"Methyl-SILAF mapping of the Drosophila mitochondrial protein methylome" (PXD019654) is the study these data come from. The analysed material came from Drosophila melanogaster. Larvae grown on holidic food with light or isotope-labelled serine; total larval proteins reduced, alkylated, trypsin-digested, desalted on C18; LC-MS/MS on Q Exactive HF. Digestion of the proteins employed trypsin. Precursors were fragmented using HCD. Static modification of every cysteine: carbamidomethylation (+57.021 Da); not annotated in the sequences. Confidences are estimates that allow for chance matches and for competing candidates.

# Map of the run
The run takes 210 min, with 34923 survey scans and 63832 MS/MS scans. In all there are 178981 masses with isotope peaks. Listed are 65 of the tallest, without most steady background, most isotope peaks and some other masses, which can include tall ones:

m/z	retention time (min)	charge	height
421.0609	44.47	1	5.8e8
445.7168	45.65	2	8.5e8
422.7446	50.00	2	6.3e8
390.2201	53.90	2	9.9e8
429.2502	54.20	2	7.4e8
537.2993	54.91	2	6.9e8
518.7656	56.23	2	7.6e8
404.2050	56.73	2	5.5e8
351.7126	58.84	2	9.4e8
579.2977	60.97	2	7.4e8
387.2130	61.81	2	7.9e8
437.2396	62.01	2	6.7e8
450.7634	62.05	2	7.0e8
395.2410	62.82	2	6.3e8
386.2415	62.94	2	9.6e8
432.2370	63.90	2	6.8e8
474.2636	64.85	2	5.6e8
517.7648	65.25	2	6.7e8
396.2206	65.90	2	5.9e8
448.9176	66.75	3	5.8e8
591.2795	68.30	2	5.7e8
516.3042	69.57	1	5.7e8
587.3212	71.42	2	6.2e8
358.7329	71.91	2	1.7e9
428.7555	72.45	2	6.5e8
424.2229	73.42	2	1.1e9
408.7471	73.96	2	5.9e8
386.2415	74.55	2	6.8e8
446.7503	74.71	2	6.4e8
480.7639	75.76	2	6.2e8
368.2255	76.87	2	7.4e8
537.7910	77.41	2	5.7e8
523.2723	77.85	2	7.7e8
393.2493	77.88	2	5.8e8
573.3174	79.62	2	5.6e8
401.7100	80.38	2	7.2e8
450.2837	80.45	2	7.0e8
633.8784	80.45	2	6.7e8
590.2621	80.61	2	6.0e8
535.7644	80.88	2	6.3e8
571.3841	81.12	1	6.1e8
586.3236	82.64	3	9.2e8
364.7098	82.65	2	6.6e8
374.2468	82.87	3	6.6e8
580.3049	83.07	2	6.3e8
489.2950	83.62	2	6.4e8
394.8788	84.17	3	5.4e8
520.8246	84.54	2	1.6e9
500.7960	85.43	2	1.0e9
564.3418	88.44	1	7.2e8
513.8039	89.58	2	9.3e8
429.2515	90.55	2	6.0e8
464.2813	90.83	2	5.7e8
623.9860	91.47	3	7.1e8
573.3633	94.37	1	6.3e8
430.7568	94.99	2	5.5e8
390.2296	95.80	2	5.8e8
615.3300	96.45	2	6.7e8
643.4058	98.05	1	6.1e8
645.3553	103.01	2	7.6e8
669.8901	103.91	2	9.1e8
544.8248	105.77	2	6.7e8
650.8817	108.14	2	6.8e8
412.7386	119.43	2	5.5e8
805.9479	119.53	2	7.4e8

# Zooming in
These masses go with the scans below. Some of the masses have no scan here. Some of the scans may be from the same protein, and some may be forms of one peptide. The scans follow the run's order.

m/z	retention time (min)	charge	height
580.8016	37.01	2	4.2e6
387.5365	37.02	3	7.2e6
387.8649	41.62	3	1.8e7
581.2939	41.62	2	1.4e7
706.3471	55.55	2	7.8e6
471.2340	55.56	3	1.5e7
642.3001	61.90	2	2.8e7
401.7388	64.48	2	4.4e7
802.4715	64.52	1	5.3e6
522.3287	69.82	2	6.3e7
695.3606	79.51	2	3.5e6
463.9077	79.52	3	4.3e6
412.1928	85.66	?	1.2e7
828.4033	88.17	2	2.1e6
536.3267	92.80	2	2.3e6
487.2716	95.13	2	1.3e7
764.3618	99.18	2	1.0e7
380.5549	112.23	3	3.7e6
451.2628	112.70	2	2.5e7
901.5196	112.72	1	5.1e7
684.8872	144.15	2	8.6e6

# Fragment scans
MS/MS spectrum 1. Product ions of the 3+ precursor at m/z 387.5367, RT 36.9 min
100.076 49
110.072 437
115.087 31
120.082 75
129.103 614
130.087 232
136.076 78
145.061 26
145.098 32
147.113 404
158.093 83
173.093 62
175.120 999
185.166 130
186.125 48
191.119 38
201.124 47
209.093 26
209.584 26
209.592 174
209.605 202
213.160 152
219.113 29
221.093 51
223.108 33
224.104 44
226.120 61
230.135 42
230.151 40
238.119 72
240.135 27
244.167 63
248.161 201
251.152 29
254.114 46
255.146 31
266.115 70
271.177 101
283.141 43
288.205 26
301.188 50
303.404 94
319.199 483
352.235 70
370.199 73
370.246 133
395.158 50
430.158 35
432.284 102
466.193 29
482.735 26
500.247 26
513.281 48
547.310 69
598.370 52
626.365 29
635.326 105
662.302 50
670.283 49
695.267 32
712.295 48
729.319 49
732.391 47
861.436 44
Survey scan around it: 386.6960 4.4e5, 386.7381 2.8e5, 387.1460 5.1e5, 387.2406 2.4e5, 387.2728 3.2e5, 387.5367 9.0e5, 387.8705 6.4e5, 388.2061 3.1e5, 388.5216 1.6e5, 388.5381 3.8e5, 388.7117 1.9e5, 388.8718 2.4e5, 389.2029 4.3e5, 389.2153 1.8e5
Leading candidate: NGKEANDIATK (99%)
Labelled peaks: 147.11 = y1, 248.16 = y2, 319.20 = y3, 432.28 = y4, 547.31 = y5, 732.39 = y7, 861.44 = y8, 500.25 = b5, 729.32 = b7, 129.10 = y1-H2O, 130.09 = y1-NH3, 230.15 = y2-H2O, 301.19 = y3-H2O, 283.14 = b3-NH3, 712.30 = b7-NH3, 430.16 = int(EAND)

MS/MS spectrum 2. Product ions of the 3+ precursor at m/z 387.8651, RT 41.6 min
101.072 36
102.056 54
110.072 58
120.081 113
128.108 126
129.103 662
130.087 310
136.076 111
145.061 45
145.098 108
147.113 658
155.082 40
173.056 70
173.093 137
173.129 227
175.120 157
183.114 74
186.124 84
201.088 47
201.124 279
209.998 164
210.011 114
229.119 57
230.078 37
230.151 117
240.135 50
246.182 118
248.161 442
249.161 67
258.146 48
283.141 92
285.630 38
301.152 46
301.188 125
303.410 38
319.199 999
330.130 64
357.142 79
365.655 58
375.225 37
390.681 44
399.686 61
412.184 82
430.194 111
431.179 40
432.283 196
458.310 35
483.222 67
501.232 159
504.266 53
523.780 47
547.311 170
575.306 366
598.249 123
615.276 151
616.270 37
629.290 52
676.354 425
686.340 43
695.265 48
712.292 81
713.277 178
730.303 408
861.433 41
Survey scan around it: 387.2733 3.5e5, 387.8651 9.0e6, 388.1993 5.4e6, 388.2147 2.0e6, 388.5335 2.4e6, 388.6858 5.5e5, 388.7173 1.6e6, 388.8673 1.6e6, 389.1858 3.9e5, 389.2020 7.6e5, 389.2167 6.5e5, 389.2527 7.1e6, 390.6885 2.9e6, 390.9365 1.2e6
Against scan 1, the neutral mass is about 0.99 Da heavier. Shared peaks include that scan's y1, y2, y3, y4, y5 and y8. Shifted by that mass: scan 1's b5 to 501.23, b7 to 730.30.
Leading candidate: N[Deamidated]GKEANDIATK (99%)
Labelled peaks: 147.11 = y1, 248.16 = y2, 319.20 = y3, 432.28 = y4, 547.31 = y5, 861.43 = y8, 523.78 = y10(2+), 173.06 = b2, 301.15 = b3, 430.19 = b4, 501.23 = b5, 615.28 = b6, 730.30 = b7, 365.66 = b7(2+), 129.10 = y1-H2O, 130.09 = y1-NH3, 230.15 = y2-H2O, 301.19 = y3-H2O, 283.14 = b3-H2O, 412.18 = b4-H2O, 483.22 = b5-H2O, 598.25 = b6-NH3, 712.29 = b7-H2O, 713.28 = b7-NH3, 357.14 = b7-NH3(2+), 145.06 = a2, 145.10 = int(AT-CO), 155.08 = int(AT-H2O), 173.09 = int(AT), 186.12 = int(GK), 201.09 = int(EA), 201.12 = int(DI-CO), 229.12 = int(DI), 230.08 = int(ND), 240.14 = int(KE-H2O), 258.15 = int(KE), 102.06 = Imm-E

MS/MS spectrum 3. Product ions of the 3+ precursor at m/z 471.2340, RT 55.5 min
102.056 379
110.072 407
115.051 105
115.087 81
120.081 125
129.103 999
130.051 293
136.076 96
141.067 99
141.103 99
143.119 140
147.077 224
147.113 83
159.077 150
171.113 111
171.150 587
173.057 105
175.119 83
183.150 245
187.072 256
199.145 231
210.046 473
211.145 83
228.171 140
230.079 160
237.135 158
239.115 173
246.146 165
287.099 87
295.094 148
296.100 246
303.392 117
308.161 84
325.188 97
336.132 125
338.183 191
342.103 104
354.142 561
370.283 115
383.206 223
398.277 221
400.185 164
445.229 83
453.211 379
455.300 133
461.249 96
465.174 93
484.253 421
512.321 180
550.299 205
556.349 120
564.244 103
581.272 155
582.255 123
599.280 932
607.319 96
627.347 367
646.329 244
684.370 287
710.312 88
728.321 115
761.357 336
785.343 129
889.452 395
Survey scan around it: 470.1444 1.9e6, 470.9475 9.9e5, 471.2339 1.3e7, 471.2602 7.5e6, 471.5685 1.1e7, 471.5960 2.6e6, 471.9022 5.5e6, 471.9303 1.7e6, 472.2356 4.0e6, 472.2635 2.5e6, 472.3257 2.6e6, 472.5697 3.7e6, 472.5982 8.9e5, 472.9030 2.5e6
Leading candidate: KVGLGGDGEDTHVQ (99%)
Labelled peaks: 147.08 = y1, 246.15 = y2, 383.21 = y3, 484.25 = y4, 599.28 = y5, 728.32 = y6, 785.34 = y7, 228.17 = b2, 398.28 = b4, 455.30 = b5, 512.32 = b6, 627.35 = b7, 684.37 = b8, 130.05 = y1-NH3, 581.27 = y5-H2O, 582.26 = y5-NH3, 710.31 = y6-H2O, 211.15 = b2-NH3, 370.28 = a4, 230.08 = int(GGD), 287.10 = int(GGDG), 336.13 = int(DTH-H2O), 338.18 = int(THV), 354.14 = int(DTH), 453.21 = int(DTHV), 102.06 = Imm-E, 110.07 = Imm-H

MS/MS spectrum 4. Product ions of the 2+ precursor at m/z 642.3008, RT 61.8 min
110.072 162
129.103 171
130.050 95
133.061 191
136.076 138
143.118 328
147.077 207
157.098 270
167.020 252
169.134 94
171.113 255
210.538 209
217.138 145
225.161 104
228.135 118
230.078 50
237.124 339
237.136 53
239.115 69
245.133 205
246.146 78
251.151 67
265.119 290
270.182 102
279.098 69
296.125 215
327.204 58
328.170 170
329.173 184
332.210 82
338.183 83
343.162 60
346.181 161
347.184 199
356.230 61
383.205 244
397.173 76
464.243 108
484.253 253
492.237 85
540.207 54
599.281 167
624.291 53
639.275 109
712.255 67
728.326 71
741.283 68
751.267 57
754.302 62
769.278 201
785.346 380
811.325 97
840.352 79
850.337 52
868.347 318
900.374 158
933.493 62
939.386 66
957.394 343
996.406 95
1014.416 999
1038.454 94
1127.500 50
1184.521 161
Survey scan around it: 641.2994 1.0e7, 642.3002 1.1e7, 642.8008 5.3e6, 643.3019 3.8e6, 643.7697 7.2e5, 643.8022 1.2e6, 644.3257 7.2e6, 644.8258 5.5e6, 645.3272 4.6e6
Against scan 3, the neutral mass is about 128.09 Da lighter. Recurring here: that scan's y1, y2, y3, y4, y5, y6 and y7. Moved by the same mass: scan 3's b4 to 270.18 (b3 here), b5 to 327.20 (b4 here).
Leading candidate: VGLGGDGEDTHVQ (99%)
Labelled peaks: 147.08 = y1, 246.15 = y2, 383.21 = y3, 484.25 = y4, 599.28 = y5, 728.33 = y6, 785.35 = y7, 900.37 = y8, 957.39 = y9, 1014.42 = y10, 1127.50 = y11, 1184.52 = y12, 157.10 = b2, 270.18 = b3, 327.20 = b4, 1038.45 = b11, 130.05 = y1-NH3, 228.14 = y2-H2O, 939.39 = y9-H2O, 996.41 = y10-H2O, 129.10 = a2, 143.12 = int(GL-CO), 171.11 = int(GL), 230.08 = int(GGD), 237.14 = int(HV), 239.12 = int(TH), 338.18 = int(THV), 343.16 = int(LGGD), 110.07 = Imm-H

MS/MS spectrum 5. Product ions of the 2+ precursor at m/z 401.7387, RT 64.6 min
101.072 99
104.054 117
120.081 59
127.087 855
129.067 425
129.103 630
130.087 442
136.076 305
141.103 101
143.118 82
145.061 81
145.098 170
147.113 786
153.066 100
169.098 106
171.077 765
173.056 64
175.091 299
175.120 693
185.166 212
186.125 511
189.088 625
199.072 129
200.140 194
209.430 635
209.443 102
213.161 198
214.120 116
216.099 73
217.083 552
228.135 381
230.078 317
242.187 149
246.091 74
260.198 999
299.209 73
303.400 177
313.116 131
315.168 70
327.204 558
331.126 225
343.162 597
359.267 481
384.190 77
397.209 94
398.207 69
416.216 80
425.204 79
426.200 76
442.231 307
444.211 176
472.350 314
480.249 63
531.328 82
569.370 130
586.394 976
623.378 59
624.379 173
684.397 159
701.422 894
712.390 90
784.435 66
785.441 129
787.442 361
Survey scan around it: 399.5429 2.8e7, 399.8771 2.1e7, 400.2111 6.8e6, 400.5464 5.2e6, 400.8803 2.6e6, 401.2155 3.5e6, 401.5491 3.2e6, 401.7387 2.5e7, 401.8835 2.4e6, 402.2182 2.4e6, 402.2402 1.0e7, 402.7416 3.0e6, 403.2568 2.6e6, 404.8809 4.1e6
Leading candidate: TDNLVLK (99%)
Labelled peaks: 147.11 = y1, 260.20 = y2, 359.27 = y3, 472.35 = y4, 586.39 = y5, 701.42 = y6, 217.08 = b2, 331.13 = b3, 444.21 = b4, 129.10 = y1-H2O, 130.09 = y1-NH3, 242.19 = y2-H2O, 569.37 = y5-NH3, 684.40 = y6-NH3, 199.07 = b2-H2O, 313.12 = b3-H2O, 426.20 = b4-H2O, 189.09 = a2, 416.22 = a4, 327.20 = int(NLV), 343.16 = int(DNL), 442.23 = int(DNLV)

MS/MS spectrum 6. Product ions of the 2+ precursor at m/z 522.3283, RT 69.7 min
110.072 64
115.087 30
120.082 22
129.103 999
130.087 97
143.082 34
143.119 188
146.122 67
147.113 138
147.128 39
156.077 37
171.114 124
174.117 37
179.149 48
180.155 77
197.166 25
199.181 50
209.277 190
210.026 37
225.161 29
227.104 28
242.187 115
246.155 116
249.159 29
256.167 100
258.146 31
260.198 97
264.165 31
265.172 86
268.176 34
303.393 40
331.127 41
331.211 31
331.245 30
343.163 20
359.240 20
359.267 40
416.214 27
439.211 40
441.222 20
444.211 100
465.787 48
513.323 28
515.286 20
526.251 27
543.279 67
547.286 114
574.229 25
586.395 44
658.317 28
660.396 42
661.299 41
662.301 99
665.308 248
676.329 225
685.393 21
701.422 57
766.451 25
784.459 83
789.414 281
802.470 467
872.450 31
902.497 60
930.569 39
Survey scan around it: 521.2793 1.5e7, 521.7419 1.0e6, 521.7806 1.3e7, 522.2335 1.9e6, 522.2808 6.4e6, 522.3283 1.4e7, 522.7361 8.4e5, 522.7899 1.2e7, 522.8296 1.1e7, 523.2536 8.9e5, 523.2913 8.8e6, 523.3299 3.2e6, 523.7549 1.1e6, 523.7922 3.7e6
Compared with scan 5, the neutral mass is about 241.18 Da heavier. The peaks in common include scan 5's y1, y2, y3, y5 and y6. Shifted by that mass: scan 5's b4 to 685.39 (b6 here).
Leading candidate: LKTDNLVLK (99%)
Labelled peaks: 147.11 = y1, 260.20 = y2, 359.27 = y3, 586.40 = y5, 701.42 = y6, 802.47 = y7, 930.57 = y8, 465.79 = y8(2+), 242.19 = b2, 685.39 = b6, 784.46 = b7, 129.10 = y1-H2O, 130.09 = y1-NH3, 225.16 = b2-NH3, 766.45 = b7-H2O, 513.32 = precursor-H2O(2+), 331.13 = int(TDN), 343.16 = int(DNL), 444.21 = int(TDNL)
Probable co-eluting peptide: AAILESEGVR/2 at m/z 522.79, with 143.08 = b2, 256.17 = b3, 331.21 = y3, 547.29 = y5, 676.33 = y6, 789.41 = y7, 902.50 = y8

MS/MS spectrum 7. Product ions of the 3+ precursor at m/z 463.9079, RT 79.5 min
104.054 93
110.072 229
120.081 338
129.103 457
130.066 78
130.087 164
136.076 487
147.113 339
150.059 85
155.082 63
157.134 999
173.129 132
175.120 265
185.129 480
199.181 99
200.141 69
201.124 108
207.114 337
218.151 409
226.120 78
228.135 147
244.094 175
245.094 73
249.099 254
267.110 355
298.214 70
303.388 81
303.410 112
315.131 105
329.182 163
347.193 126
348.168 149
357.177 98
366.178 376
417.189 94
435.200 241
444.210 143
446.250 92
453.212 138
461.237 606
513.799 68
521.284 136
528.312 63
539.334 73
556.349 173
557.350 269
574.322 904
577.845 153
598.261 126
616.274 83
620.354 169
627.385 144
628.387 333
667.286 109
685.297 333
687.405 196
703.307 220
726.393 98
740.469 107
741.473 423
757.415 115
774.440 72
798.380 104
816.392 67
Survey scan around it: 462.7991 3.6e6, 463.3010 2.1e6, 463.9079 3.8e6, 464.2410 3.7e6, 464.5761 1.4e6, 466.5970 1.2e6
Leading candidate: EHVSYSLLNEAK (99%)
Labelled peaks: 147.11 = y1, 218.15 = y2, 347.19 = y3, 461.24 = y4, 574.32 = y5, 687.41 = y6, 774.44 = y7, 267.11 = b2, 366.18 = b3, 453.21 = b4, 616.27 = b5, 703.31 = b6, 816.39 = b7, 129.10 = y1-H2O, 130.09 = y1-NH3, 200.14 = y2-H2O, 201.12 = y2-NH3, 329.18 = y3-H2O, 444.21 = y4-NH3, 757.42 = y7-NH3, 249.10 = b2-H2O, 348.17 = b3-H2O, 435.20 = b4-H2O, 598.26 = b5-H2O, 685.30 = b6-H2O, 798.38 = b7-H2O, 228.14 = int(LN), 244.09 = int(NE), 315.13 = int(NEA), 357.18 = int(LNE), 110.07 = Imm-H, 136.08 = Imm-Y

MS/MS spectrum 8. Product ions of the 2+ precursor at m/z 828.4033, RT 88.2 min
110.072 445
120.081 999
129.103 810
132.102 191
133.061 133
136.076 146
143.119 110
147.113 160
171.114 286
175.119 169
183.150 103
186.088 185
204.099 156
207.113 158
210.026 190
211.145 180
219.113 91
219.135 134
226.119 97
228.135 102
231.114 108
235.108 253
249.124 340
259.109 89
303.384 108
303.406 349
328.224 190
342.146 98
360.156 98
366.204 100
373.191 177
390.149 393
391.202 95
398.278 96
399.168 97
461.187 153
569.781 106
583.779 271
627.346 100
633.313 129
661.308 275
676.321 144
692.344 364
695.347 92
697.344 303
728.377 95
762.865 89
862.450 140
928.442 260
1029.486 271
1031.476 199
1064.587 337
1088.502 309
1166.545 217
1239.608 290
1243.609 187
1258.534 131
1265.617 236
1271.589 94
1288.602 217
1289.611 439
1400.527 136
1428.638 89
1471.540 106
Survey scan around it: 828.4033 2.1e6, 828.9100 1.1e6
Against scan 3, the neutral mass is about 244.11 Da heavier. Shared peaks include scan 3's b4 and b7. Shifted by that mass: that scan's y4 to 728.38 (y6 here).
Leading candidate: KVGLGGDGEDTHVQML (90%)
Labelled peaks: 132.10 = y1, 391.20 = y3, 728.38 = y6, 1258.53 = y12, 1428.64 = y14, 398.28 = b4, 627.35 = b7, 928.44 = b10, 1029.49 = b11, 1166.55 = b12, 583.78 = b12(2+), 1265.62 = b13, 633.31 = b13(2+), 697.34 = b14(2+), 762.87 = b15(2+), 373.19 = y3-H2O, 211.15 = b2-NH3, 228.14 = int(GLG), 110.07 = Imm-H

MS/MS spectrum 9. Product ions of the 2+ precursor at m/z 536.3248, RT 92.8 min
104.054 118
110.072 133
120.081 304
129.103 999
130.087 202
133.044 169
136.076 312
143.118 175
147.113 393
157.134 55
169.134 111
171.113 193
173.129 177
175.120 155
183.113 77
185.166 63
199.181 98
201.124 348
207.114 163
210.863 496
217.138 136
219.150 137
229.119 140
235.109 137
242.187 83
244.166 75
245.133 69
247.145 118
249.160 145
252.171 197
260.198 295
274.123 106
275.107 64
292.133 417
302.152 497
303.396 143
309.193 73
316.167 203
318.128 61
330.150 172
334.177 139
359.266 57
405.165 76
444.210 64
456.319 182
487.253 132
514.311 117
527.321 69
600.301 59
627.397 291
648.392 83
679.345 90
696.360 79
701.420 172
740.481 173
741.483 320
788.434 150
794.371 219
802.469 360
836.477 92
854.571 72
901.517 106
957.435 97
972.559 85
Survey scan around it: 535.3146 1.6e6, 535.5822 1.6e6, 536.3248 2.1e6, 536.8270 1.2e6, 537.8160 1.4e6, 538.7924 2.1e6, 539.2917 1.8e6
Compared with scan 6, the neutral mass is about 27.99 Da heavier. The peaks in common include that scan's y1, y2, y3, y6 and y7.
Leading candidate: [Formyl]-LKTDNLVLK (90%)
Labelled peaks: 147.11 = y1, 260.20 = y2, 359.27 = y3, 701.42 = y6, 802.47 = y7, 600.30 = b5, 129.10 = y1-H2O, 130.09 = y1-NH3, 252.17 = b2-H2O, 696.36 = b6-NH3, 242.19 = a2, 527.32 = precursor-H2O(2+)

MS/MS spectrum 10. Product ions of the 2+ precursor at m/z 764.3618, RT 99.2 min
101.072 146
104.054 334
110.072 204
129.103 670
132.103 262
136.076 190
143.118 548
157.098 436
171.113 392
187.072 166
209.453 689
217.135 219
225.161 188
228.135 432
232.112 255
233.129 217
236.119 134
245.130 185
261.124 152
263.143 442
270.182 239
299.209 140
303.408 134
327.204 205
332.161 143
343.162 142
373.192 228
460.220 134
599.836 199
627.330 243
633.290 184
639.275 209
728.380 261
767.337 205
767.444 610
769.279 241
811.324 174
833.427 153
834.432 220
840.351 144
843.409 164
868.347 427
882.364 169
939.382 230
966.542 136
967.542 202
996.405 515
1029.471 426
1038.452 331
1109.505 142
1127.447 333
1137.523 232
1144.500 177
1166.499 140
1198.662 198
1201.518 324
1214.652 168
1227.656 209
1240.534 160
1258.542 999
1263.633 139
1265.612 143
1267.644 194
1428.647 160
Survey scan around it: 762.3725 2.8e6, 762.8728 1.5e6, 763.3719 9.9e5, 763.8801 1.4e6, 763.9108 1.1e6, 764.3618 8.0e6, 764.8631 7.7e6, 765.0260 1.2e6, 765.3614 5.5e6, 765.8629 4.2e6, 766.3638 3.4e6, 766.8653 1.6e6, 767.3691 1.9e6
Against scan 8, the neutral mass is about 128.08 Da lighter. The peaks in common include that scan's y1, y6, y12 and y14. Shifted by that mass, divided by the ion's charge: that scan's b12 to 1038.45 (b11 here), b13 to 1137.52 (b12 here), b14(2+) to 633.29 (b13(2+) here).
Leading candidate: VGLGGDGEDTHVQML (99%)
Labelled peaks: 132.10 = y1, 263.14 = y2, 627.33 = y5, 728.38 = y6, 843.41 = y7, 1029.47 = y9, 1144.50 = y10, 1201.52 = y11, 1258.54 = y12, 1428.65 = y14, 157.10 = b2, 270.18 = b3, 327.20 = b4, 1038.45 = b11, 1137.52 = b12, 633.29 = b13(2+), 373.19 = y3-H2O, 1240.53 = y12-H2O, 129.10 = a2, 299.21 = a4, 143.12 = int(GL-CO), 171.11 = int(GL), 187.07 = int(GE), 228.14 = int(VQ), 343.16 = int(LGGD), 101.07 = Imm-Q, 104.05 = Imm-M, 110.07 = Imm-H

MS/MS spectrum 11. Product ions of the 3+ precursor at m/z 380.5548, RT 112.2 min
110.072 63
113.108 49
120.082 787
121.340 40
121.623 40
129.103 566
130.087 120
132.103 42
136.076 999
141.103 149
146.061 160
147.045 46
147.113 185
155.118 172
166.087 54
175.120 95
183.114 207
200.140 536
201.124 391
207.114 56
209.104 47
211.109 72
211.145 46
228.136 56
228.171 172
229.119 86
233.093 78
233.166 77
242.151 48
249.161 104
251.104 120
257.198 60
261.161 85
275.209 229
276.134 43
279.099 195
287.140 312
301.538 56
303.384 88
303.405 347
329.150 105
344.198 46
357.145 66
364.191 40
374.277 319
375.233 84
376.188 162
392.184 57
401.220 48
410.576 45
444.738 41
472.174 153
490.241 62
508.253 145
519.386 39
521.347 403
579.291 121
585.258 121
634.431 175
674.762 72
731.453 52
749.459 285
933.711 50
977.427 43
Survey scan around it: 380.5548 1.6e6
Leading candidate: NLYDLFVKK (99%)
Labelled peaks: 147.11 = y1, 275.21 = y2, 374.28 = y3, 521.35 = y4, 634.43 = y5, 749.46 = y6, 375.23 = y6(2+), 228.14 = b2, 129.10 = y1-H2O, 130.09 = y1-NH3, 257.20 = y2-H2O, 731.45 = y6-H2O, 211.11 = b2-NH3, 200.14 = a2, 201.12 = int(DL-CO), 228.17 = int(VK), 229.12 = int(DL), 233.17 = int(LF-CO), 251.10 = int(YD-CO), 261.16 = int(LF), 279.10 = int(YD), 376.19 = int(DLF), 392.18 = int(LYD), 120.08 = Imm-F, 136.08 = Imm-Y

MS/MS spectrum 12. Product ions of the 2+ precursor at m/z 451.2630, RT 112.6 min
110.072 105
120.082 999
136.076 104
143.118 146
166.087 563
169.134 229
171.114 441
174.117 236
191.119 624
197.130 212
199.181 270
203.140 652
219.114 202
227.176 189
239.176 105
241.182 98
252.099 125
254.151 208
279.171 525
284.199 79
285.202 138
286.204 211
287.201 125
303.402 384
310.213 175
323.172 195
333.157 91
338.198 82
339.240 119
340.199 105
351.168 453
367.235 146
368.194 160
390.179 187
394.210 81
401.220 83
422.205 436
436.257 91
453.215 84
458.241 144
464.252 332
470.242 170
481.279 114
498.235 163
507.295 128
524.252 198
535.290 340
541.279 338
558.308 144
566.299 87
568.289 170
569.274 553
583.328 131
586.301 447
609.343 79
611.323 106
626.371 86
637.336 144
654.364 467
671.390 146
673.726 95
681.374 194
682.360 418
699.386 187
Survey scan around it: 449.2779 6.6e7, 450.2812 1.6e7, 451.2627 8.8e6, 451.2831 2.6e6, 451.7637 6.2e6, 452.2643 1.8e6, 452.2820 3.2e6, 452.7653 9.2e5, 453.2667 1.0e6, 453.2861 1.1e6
Leading candidate: AFNGPVLIA (98%)
Labelled peaks: 203.14 = y2, 219.11 = b2, 333.16 = b3, 390.18 = b4, 586.30 = b6, 699.39 = b7, 568.29 = b6-H2O, 569.27 = b6-NH3, 681.37 = b7-H2O, 682.36 = b7-NH3, 191.12 = a2, 558.31 = a6, 671.39 = a7, 254.15 = int(GPV), 310.21 = int(PVL), 367.24 = int(GPVL), 368.19 = int(NGPV), 120.08 = Imm-F

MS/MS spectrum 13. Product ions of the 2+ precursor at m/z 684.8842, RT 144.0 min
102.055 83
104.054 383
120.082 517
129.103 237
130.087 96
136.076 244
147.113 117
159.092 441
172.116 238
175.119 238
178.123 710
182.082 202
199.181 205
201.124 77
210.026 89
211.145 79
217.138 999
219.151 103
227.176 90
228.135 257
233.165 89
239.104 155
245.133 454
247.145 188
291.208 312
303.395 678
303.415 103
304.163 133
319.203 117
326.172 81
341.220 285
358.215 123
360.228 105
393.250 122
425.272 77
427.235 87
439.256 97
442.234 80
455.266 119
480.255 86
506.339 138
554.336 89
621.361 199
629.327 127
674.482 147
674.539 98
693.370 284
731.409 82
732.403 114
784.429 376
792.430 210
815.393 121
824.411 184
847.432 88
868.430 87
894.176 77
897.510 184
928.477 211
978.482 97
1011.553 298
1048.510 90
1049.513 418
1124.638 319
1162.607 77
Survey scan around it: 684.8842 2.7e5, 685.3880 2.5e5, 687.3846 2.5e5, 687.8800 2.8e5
Leading candidate: MLLNLYDLFVK (99%)
Labelled peaks: 147.11 = y1, 393.25 = y3, 506.34 = y4, 621.36 = y5, 784.43 = y6, 897.51 = y7, 1011.55 = y8, 1124.64 = y9, 245.13 = b2, 358.22 = b3, 129.10 = y1-H2O, 130.09 = y1-NH3, 217.14 = a2, 341.22 = int(LLN), 360.23 = int(LFV), 104.05 = Imm-M, 120.08 = Imm-F, 136.08 = Imm-Y

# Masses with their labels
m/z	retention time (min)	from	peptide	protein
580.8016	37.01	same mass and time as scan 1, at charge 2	NGKEANDIATK	ScsbetaA
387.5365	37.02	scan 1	NGKEANDIATK	ScsbetaA
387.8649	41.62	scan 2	N[Deamidated]GKEANDIATK	ScsbetaA
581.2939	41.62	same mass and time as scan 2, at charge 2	N[Deamidated]GKEANDIATK	ScsbetaA
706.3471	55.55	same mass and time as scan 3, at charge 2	KVGLGGDGEDTHVQ	ScsbetaA
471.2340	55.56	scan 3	KVGLGGDGEDTHVQ	ScsbetaA
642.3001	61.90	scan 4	VGLGGDGEDTHVQ	ScsbetaA
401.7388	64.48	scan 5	TDNLVLK	ScsbetaA
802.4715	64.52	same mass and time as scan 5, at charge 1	TDNLVLK	ScsbetaA
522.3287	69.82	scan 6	LKTDNLVLK	ScsbetaA
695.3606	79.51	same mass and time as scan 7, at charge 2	EHVSYSLLNEAK	ScsbetaA
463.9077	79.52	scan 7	EHVSYSLLNEAK	ScsbetaA
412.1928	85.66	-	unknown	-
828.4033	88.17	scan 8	KVGLGGDGEDTHVQML	ScsbetaA
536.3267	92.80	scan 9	[Formyl]-LKTDNLVLK	ScsbetaA
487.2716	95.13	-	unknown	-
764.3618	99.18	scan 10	VGLGGDGEDTHVQML	ScsbetaA
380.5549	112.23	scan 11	NLYDLFVKK	ScsbetaA
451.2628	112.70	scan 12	AFNGPVLIA	ScsbetaA
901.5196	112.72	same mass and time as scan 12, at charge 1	AFNGPVLIA	ScsbetaA
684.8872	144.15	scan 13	MLLNLYDLFVK	ScsbetaA

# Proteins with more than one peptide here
- Scans 1, 2, 3, 4, 5, 6, 7, 8, 9, 10, 11, 12 and 13: 11 peptides of Succinate--CoA ligase [ADP-forming] subunit beta, mitochondrial (ScsbetaA, Q9VHJ8). These scans cover residues 42-53, 64-83, 161-169 and 210-235 of its 502 residues.